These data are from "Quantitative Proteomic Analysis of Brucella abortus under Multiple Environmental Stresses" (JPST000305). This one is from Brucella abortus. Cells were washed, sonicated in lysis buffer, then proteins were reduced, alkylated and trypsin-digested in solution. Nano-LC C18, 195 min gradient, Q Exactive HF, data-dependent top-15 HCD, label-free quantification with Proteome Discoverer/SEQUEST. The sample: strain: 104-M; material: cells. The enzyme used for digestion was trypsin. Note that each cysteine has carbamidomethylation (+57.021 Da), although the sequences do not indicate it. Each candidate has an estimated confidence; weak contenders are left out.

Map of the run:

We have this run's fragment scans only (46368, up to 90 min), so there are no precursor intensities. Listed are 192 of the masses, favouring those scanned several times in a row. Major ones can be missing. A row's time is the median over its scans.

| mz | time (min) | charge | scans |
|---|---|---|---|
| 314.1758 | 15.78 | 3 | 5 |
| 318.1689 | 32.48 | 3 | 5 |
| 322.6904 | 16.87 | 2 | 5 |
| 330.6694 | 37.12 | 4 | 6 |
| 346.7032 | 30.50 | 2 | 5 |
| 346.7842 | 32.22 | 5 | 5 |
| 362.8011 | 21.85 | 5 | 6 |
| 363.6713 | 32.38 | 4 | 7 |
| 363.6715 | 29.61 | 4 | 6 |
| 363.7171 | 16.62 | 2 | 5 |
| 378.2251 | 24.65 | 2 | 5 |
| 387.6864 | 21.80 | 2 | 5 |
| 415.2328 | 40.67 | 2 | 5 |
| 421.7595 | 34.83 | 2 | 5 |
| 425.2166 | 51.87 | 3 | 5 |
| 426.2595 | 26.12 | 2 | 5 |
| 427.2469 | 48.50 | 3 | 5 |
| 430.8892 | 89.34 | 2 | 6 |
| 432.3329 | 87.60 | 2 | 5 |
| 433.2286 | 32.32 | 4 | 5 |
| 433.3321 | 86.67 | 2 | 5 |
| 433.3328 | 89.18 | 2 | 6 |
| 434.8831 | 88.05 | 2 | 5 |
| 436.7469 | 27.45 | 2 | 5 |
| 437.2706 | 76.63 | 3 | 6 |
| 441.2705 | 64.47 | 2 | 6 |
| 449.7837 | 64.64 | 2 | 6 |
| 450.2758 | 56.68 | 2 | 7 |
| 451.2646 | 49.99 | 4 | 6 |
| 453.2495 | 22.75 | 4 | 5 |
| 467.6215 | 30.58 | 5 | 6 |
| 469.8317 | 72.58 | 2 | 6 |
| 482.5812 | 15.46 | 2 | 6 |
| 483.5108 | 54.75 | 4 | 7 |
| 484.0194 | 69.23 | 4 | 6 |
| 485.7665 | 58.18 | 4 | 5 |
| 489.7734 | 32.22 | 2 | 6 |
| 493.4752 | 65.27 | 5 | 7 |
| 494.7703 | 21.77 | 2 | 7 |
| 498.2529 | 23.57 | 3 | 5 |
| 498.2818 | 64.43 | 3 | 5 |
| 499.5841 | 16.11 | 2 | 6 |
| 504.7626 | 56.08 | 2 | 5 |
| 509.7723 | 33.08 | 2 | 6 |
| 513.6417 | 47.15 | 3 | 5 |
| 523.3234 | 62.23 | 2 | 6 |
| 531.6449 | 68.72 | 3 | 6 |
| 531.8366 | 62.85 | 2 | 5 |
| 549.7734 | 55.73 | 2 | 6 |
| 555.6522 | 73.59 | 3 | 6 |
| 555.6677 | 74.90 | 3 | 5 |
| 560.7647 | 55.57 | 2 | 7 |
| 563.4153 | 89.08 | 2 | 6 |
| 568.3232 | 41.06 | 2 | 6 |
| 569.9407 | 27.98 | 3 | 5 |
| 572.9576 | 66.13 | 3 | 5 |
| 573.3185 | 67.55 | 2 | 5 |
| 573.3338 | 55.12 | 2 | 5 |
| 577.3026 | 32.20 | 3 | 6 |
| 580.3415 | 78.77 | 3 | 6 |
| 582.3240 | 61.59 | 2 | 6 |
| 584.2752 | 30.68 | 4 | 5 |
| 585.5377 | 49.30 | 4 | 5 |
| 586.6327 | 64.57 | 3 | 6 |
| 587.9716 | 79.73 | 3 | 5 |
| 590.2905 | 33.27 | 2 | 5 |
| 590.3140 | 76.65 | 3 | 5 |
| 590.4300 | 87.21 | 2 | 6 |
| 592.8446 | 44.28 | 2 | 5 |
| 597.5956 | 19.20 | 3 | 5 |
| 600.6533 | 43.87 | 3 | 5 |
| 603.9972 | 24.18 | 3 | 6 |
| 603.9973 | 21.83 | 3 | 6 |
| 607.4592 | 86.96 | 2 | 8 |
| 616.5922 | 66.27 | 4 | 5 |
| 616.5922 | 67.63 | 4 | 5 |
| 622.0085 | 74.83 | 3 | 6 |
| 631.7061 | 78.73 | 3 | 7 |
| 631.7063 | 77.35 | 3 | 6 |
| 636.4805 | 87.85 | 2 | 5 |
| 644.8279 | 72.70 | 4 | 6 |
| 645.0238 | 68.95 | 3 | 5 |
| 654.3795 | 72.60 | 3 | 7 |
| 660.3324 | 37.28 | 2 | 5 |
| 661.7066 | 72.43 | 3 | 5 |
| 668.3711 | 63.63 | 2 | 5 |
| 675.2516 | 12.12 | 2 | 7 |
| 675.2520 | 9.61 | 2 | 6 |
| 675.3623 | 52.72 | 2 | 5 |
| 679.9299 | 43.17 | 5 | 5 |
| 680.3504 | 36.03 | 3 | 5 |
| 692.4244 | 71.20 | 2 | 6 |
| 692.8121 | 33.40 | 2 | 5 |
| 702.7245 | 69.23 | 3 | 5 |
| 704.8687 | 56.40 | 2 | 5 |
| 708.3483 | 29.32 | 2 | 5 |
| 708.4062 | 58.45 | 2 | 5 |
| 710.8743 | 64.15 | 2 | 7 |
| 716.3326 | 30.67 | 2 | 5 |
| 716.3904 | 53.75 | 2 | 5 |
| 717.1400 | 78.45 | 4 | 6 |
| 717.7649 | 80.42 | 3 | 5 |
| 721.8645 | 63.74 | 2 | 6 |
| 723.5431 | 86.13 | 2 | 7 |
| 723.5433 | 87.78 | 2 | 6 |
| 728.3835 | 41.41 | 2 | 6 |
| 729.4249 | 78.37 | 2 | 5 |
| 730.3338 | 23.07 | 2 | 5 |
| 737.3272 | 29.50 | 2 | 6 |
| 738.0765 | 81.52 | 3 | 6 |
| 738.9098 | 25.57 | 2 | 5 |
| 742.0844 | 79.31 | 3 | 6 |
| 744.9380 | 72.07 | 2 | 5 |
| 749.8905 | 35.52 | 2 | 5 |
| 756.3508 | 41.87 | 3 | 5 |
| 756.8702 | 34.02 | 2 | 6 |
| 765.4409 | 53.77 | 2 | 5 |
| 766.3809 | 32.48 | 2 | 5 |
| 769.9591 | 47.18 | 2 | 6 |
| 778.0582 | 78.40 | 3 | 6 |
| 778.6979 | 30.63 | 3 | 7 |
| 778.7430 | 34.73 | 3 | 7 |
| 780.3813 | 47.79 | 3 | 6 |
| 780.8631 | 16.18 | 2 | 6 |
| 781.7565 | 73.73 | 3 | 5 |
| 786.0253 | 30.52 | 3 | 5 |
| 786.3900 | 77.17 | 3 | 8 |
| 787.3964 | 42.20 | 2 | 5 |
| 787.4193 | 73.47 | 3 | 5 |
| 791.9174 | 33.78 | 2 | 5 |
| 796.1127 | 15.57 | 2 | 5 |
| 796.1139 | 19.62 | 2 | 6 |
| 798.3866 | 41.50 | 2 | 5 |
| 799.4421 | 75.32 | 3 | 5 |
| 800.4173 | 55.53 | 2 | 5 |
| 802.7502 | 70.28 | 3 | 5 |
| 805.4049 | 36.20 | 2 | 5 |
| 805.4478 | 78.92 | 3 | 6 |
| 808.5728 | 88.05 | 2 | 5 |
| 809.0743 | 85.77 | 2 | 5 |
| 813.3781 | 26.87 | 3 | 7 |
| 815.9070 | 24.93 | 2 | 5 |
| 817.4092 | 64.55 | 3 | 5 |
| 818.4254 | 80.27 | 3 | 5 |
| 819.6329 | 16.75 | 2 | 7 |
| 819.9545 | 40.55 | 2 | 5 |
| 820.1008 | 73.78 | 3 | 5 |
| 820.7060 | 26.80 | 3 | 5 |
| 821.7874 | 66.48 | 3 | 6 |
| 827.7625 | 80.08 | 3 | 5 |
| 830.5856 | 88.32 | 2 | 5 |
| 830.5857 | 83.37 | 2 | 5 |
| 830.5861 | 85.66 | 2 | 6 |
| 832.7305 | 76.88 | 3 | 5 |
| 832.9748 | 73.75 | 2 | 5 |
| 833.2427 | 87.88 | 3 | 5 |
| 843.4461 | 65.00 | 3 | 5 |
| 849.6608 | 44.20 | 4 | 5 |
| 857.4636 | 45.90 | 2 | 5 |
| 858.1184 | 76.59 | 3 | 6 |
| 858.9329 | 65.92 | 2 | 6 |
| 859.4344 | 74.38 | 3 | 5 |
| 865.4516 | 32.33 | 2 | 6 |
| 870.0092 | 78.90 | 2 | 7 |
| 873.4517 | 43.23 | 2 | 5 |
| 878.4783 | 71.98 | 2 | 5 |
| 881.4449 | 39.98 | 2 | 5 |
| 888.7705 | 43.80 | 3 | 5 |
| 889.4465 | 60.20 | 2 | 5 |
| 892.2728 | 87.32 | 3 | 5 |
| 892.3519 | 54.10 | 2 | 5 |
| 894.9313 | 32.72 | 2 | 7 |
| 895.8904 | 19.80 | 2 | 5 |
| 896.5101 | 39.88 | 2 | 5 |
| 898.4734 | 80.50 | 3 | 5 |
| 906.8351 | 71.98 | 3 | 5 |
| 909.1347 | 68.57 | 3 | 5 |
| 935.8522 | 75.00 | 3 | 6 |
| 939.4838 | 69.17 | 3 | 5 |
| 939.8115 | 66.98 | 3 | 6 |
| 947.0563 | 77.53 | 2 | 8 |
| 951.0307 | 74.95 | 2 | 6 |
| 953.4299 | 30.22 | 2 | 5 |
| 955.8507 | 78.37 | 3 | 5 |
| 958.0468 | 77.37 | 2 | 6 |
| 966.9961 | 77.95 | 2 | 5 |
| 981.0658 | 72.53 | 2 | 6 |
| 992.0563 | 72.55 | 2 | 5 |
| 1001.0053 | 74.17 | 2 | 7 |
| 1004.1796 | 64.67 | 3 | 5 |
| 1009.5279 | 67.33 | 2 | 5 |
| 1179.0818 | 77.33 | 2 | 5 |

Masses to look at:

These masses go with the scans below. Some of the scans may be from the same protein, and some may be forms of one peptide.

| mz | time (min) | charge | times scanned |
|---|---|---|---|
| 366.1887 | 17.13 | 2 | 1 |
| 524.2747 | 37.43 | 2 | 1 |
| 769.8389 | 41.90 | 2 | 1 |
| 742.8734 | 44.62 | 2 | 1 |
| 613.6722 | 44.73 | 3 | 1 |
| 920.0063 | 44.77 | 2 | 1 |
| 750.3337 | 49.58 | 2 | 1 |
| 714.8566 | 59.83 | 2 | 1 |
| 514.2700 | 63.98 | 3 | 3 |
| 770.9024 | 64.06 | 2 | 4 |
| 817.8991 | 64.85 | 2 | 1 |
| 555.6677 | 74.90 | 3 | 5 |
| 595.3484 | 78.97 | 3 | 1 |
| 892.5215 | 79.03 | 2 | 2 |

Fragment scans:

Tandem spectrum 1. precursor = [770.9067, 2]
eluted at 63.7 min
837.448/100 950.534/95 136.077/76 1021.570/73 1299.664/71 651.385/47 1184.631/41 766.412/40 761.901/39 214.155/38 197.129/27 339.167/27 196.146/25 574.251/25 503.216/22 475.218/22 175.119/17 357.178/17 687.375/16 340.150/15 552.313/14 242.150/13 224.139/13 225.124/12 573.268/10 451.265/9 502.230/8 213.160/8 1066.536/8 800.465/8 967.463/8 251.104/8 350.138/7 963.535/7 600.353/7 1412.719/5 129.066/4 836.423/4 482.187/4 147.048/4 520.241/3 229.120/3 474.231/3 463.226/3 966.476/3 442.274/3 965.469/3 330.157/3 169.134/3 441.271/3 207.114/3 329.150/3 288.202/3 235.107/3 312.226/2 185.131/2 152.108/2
Marked peaks: 136.077: immonium Y; 175.119: y1; 185.131: AL internal; 207.114: YA-CO internal; 214.155: a2; 224.139: b2-H2O; 225.124: b2-NH3; 229.120: LD internal; 235.107: YA internal; 242.150: b2; 288.202: y2; 339.167: b3-H2O; 340.150: b3-NH3; 350.138: DYA internal; 357.178: b3; 451.265: y3; 502.230: b4-H2O; 503.216: b4-NH3; 520.241: b4; 552.313: y4; 573.268: b5-H2O; 574.251: b5-NH3; 651.385: y5; 761.901: parent-H2O²⁺; 766.412: y6; 837.448: y7; 950.534: y8; 1021.570: y9; 1184.631: y10; 1299.664: y11
First choice: QLDYALADVTYLR
Probability correct: 0.99

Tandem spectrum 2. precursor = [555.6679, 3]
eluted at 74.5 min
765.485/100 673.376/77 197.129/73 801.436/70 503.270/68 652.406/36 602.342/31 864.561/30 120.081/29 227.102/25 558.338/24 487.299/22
Marked peaks: 503.270: y4; 602.342: y5; 652.406: b6; 673.376: y6; 765.485: b7; 801.436: y7; 864.561: b8
First choice: KPLELAIVQAVAAWR
Probability correct: 0.90

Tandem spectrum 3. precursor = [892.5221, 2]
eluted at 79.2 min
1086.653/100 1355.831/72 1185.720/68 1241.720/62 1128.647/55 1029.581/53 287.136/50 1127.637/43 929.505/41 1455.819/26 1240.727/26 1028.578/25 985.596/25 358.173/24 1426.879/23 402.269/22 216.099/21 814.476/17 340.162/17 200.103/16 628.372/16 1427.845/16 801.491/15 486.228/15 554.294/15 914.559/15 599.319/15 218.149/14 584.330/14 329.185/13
Marked peaks: 200.103: AQ internal; 218.149: y2; 287.136: b3; 340.162: b4-H2O; 358.173: b4; 402.269: y4; 486.228: b6; 599.319: b7; 801.491: y8; 914.559: y9; 985.596: y10; 1086.653: y11; 1185.720: y12; 1355.831: y14; 1426.879: y15
First choice: SAQAAGLVTAIQSALAIAK
Probability correct: 0.99
Probable co-eluting peptide: SGAIDVLVVDSVAALTPR [z=2] - 216.099: b3; 329.185: b4; 814.476: y8; 929.505: y9; 1028.578: y10; 1127.637: y11; 1240.727: y12

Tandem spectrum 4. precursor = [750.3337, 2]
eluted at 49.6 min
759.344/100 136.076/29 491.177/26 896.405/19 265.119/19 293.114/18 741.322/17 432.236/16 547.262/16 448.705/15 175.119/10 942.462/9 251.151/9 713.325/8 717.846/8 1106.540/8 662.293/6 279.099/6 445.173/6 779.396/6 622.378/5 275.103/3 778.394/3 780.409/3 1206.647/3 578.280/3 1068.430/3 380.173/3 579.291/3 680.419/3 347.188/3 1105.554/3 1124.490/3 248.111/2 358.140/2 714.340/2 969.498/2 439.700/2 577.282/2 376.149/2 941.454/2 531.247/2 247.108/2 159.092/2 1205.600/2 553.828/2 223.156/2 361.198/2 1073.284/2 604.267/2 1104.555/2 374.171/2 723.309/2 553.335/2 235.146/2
Marked peaks: 136.076: immonium Y; 159.092: immonium W; 175.119: y1; 223.156: LH-CO internal; 247.108: TY-H2O internal; 251.151: LH internal; 265.119: TY internal; 279.099: YD internal; 358.140: b3-H2O; 361.198: y2; 376.149: b3; 380.173: y6²⁺; 432.236: y3; 439.700: y7-H2O²⁺; 448.705: y7²⁺; 491.177: b4; 547.262: y4; 604.267: b5; 662.293: y5; 713.325: a6; 723.309: b6-H2O; 741.322: b6; 759.344: y6; 896.405: y7; 1068.430: b9
First choice: [-17.0265]-QTYDLHPDDAWR
Probability correct: 0.99

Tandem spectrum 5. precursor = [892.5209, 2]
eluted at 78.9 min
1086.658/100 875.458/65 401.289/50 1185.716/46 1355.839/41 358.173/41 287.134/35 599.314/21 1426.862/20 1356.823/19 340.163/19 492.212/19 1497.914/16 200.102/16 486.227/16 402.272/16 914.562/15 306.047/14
The same precursor as scan 3 and at about the same time. Shared peaks include that scan's b6, b7, y4, y9, y11, y12, y14 and y15.
Marked peaks: 200.102: AQ internal; 287.134: b3; 340.163: b4-H2O; 358.173: b4; 402.272: y4; 486.227: b6; 599.314: b7; 914.562: y9; 1086.658: y11; 1185.716: y12; 1355.839: y14; 1426.862: y15; 1497.914: y16
First choice: SAQAAGLVTAIQSALAIAK
Probability correct: 0.90

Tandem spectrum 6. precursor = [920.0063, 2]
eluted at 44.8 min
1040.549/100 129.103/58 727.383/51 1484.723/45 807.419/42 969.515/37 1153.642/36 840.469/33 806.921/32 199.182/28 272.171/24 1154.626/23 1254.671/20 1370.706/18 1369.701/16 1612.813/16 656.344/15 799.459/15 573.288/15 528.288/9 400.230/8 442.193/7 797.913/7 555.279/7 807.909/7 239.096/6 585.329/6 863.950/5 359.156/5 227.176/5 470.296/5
Marked peaks: 199.182: a2; 227.176: b2; 272.171: y2; 359.156: KDD internal; 400.230: y3; 470.296: b4; 528.288: y4; 585.329: b5; 656.344: y5; 727.383: y6; 797.913: y14-H2O²⁺; 799.459: b7; 806.921: y14²⁺; 807.419: y14²⁺ iso1; 840.469: y7; 969.515: y8; 1040.549: y9; 1153.642: y10; 1254.671: y11; 1369.701: y12; 1370.706: y12 iso1; 1484.723: y13; 1612.813: y14
First choice: IIKDDTIAEIAQQQPR
Probability correct: 0.99

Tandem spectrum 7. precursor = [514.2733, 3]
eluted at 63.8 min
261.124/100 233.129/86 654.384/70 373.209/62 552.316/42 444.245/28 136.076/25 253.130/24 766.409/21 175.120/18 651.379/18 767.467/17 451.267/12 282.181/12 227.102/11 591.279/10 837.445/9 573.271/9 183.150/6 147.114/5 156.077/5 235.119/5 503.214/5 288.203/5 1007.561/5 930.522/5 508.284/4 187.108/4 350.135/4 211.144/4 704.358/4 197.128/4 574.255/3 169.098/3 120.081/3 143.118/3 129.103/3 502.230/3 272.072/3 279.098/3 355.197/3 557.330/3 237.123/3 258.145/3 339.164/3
Same neutral mass as scan 1, in a different charge state and at about the same time. Recurring here: that scan's y1, y2, y3, y4, y5, y6 and y7.
Marked peaks: 136.076: immonium Y; 175.120: y1; 288.203: y2; 339.164: b3-H2O; 350.135: DYA internal; 451.267: y3; 502.230: b4-H2O; 503.214: b4-NH3; 552.316: y4; 573.271: b5-H2O; 574.255: b5-NH3; 591.279: b5; 651.379: y5; 704.358: b6; 766.409: y6; 837.445: y7
First choice: QLDYALADVTYLR
Probability correct: 0.99

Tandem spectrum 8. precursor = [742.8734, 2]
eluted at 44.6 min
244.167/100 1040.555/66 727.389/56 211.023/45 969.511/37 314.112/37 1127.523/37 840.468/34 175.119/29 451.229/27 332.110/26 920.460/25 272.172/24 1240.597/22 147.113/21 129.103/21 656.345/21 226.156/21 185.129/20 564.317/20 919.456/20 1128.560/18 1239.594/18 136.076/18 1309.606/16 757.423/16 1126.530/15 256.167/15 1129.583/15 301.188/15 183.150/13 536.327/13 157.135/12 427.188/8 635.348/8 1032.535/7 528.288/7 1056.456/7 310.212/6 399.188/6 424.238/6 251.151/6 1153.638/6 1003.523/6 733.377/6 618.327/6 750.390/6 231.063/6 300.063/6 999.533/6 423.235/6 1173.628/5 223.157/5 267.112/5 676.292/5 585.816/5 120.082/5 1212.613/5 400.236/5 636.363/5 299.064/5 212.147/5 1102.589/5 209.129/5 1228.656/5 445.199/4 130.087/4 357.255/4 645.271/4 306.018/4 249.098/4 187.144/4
Compared with scan 6, this peptide measures about 354.27 Da lighter. Recurring here: that scan's y3, y4, y5, y6, y7, y8, y9 and y10. Shifted by that mass: scan 6's b5 to 231.063 (b2 here), b7 to 445.199 (b4 here).
Marked peaks: 175.119: y1; 231.063: b2; 272.172: y2; 332.110: b3; 400.236: y3; 427.188: b4-H2O; 445.199: b4; 528.288: y4; 645.271: b6; 656.345: y5; 727.389: y6; 840.468: y7; 969.511: y8; 1040.555: y9; 1153.638: y10
First choice: DDTIAEIAQQQPR
Probability correct: 0.99

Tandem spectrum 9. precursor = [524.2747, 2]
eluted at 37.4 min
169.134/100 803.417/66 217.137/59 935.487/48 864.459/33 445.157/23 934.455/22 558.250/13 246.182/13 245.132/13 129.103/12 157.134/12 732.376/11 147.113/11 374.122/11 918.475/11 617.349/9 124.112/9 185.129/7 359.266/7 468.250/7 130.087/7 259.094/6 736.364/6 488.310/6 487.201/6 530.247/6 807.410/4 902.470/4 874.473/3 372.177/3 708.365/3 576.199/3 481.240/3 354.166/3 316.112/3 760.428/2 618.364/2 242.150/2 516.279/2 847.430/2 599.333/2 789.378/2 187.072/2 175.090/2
Marked peaks: 129.103: y1-H2O; 130.087: y1-NH3; 147.113: y1; 217.137: a2; 245.132: b2; 246.182: y2; 316.112: ADE internal; 354.166: EEI-H2O internal; 359.266: y3; 372.177: EEI internal; 374.122: DEE internal; 445.157: ADEE internal; 487.201: DEEI internal; 488.310: y4; 599.333: y5-H2O; 617.349: y5; 732.376: y6; 803.417: y7; 934.455: y8
First choice: LMADEEIVK
Probability correct: 0.99

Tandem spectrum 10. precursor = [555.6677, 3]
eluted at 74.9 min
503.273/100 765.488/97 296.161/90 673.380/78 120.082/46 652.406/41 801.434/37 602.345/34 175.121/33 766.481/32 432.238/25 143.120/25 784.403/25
Same precursor as scan 2 and at about the same time. Shared peaks include scan 2's b6, b7, y4, y5, y6 and y7.
Marked peaks: 175.121: y1; 432.238: y3; 503.273: y4; 602.345: y5; 652.406: b6; 673.380: y6; 765.488: b7; 784.403: y7-NH3; 801.434: y7
First choice: KPLELAIVQAVAAWR
Probability correct: 0.99

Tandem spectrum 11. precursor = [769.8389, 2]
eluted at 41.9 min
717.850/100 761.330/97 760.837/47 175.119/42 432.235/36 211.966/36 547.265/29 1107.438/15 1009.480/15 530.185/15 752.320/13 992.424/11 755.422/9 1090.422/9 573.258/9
Marked peaks: 175.119: y1; 432.235: y3; 530.185: b4; 547.265: y4; 760.837: parent-H2O²⁺; 761.330: parent-NH3²⁺; 992.424: b8; 1009.480: y8; 1090.422: b9-NH3; 1107.438: b9
First choice: QTYDLHPDDAWR with a sodium ion in place of a proton (+21.982 Da); the site is not settled
Probability correct: 0.40

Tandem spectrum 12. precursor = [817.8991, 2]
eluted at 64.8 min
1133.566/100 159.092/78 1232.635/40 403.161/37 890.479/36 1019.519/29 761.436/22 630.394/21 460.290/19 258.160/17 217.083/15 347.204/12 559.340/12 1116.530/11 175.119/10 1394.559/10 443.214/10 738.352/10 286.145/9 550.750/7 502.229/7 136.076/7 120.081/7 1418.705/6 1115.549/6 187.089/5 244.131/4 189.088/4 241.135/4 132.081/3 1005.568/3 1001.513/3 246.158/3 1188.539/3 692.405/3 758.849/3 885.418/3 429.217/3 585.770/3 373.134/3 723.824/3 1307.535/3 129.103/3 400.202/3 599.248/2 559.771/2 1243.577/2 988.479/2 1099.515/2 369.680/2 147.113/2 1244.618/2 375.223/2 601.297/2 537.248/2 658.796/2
Marked peaks: 159.092: immonium W; 175.119: y1; 189.088: a2; 217.083: b2; 246.158: y2; 347.204: y3; 373.134: NEE internal; 400.202: WVN internal; 403.161: b3; 460.290: y4; 502.229: b4; 599.248: b5-NH3; 630.394: y6; 761.436: y7; 890.479: y8; 1001.513: y9-H2O; 1019.519: y9; 1115.549: y10-H2O; 1116.530: y10-NH3; 1133.566: y10; 1232.635: y11; 1418.705: y12
First choice: SEWVNEEMAVLTAR
Probability correct: 0.99
Probable co-eluting peptide: TLDRDHFMTAQEALEFGLIDK [z=3] - 147.113: y1; 375.223: y3; 601.297: b5; 738.352: b6; 885.418: b7; 1005.568: y9

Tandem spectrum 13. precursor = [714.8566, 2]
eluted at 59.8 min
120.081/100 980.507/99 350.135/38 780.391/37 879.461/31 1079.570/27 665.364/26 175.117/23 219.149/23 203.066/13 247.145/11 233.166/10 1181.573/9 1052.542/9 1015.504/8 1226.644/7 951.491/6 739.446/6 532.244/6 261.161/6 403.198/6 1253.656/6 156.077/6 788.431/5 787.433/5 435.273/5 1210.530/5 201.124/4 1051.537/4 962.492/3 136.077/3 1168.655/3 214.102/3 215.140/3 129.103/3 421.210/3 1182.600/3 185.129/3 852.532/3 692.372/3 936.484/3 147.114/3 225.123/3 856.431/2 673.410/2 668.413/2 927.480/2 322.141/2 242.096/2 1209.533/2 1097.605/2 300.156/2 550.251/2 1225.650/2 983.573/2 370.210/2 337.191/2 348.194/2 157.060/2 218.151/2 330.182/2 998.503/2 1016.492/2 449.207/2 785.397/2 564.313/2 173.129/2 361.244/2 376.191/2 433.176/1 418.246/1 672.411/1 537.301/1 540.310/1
Marked peaks: 120.081: immonium F; 173.129: VT-CO internal; 175.117: y1; 201.124: VT internal; 203.066: b2; 219.149: FV-CO internal; 233.166: FI-CO internal; 247.145: FV internal; 261.161: FI internal; 322.141: a3; 330.182: FVT-H2O internal; 348.194: FVT internal; 350.135: b3; 418.246: y3-NH3; 421.210: a4; 435.273: y3; 449.207: b4; 532.244: b5-H2O; 550.251: b5; 564.313: y4; 665.364: y5; 780.391: y6; 879.461: y7; 962.492: y8-H2O; 980.507: y8; 1079.570: y9; 1226.644: y10
First choice: SDFVTVDTEFIR
Probability correct: 0.99

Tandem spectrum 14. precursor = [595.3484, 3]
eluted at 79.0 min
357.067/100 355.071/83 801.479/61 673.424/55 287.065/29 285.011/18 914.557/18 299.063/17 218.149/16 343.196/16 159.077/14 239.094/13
Same neutral mass as scan 3, in a different charge state and at about the same time. Shared peaks include that scan's y2, y8 and y9.
Marked peaks: 159.077: b2; 218.149: y2; 343.196: SALA internal; 673.424: y7; 801.479: y8; 914.557: y9
First choice: SAQAAGLVTAIQSALAIAK
Probability correct: 0.90

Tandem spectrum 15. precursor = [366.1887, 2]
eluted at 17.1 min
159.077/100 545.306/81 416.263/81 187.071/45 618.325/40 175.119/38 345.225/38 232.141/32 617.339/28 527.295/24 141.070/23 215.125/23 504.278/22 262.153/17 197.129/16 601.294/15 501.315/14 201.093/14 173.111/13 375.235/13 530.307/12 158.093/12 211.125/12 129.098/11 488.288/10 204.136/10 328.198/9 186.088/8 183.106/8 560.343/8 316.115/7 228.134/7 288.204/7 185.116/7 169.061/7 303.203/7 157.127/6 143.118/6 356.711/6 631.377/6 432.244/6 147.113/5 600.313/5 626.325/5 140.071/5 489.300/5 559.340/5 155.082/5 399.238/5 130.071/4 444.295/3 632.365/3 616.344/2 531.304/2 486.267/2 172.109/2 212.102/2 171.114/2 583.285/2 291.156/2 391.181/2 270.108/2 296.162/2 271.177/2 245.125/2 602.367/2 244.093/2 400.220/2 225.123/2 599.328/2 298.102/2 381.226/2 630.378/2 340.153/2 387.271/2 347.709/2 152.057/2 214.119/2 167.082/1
Marked peaks: 143.118: LG-CO internal; 158.093: y1-NH3; 159.077: a2; 169.061: b2-H2O; 171.114: LG internal; 175.119: y1; 187.071: b2; 232.141: y2; 298.102: b3-H2O; 316.115: b3; 328.198: y3-NH3; 345.225: y3; 399.238: y4-NH3; 416.263: y4; 527.295: y5-H2O; 545.306: y5; 616.344: y6
First choice: DAEALGR
Probability correct: 0.99
Probable co-eluting peptide: QTGGVLR [z=2] - 288.204: y2; 387.271: y3; 444.295: y4; 501.315: y5; 602.367: y6

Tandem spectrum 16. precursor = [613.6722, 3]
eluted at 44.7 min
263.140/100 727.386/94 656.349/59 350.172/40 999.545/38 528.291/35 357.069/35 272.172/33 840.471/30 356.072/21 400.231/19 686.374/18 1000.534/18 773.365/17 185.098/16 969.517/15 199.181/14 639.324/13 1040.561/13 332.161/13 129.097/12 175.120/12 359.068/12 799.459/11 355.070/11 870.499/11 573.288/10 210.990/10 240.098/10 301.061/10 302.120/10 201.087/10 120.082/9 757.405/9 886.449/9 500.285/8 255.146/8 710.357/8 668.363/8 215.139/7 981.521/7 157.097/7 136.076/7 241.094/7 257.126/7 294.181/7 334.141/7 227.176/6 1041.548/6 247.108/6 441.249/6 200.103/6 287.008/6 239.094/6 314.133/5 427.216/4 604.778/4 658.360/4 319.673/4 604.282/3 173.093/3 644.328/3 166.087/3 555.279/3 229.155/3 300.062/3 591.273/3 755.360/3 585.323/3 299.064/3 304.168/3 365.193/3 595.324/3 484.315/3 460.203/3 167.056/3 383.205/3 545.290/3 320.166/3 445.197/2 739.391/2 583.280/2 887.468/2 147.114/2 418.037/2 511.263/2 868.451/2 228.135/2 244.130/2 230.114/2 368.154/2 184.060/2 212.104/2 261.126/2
Same neutral mass as scan 6, at another charge and at about the same time. Recurring here: scan 6's y2, y3, y4, y5, y6, y7, y8 and y9.
Marked peaks: 173.093: AE-CO internal; 175.120: y1; 199.181: a2; 200.103: AQ internal; 201.087: AE internal; 215.139: TI internal; 227.176: b2; 244.130: KD internal; 255.146: y2-NH3; 257.126: QQ internal; 272.172: y2; 320.166: y5-NH3²⁺; 383.205: y3-NH3; 400.231: y3; 441.249: IAQQ internal; 445.197: DDTI internal; 460.203: KDDT internal; 511.263: y4-NH3; 528.291: y4; 585.323: b5; 639.324: y5-NH3; 656.349: y5; 668.363: b6-H2O; 686.374: b6; 710.357: y6-NH3; 727.386: y6; 799.459: b7; 840.471: y7; 870.499: b8; 969.517: y8; 981.521: b9-H2O; 999.545: b9; 1040.561: y9
First choice: IIKDDTIAEIAQQQPR
Probability correct: 0.99

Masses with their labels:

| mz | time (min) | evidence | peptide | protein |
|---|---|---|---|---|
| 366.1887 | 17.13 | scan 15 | DAEALGR | rnd |
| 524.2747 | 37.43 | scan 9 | LMADEEIVK | rnd |
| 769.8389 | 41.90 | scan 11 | QTYDLHPDDAWR, carrying a sodium ion in place of a proton (+21.982 Da) at an undetermined site (only a guess) | rnd, if the peptide is right |
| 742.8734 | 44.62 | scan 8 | DDTIAEIAQQQPR | rnd |
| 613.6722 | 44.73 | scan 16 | IIKDDTIAEIAQQQPR | rnd |
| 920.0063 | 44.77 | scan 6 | IIKDDTIAEIAQQQPR | rnd |
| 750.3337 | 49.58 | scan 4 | [-17.0265]-QTYDLHPDDAWR | rnd |
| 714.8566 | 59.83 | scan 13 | SDFVTVDTEFIR | rnd |
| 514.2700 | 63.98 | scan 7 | QLDYALADVTYLR | rnd |
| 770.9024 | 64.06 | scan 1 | QLDYALADVTYLR | rnd |
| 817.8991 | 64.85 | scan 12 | SEWVNEEMAVLTAR | rnd |
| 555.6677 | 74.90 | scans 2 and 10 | KPLELAIVQAVAAWR | rnd |
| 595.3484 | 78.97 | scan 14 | SAQAAGLVTAIQSALAIAK | rnd |
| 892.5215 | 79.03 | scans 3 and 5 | SAQAAGLVTAIQSALAIAK | rnd |

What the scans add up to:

- Scans 1, 2, 3, 4, 5, 6, 7, 8, 9, 10, 12, 13, 14, 15 and 16: 10 peptides of Ribonuclease D (rnd, Q57DZ9). These scans cover residues 20-31, 68-76, 147-159, 175-200, 208-222, 236-258 and 269-287 of its 385 residues. Scan 11 may belong here too.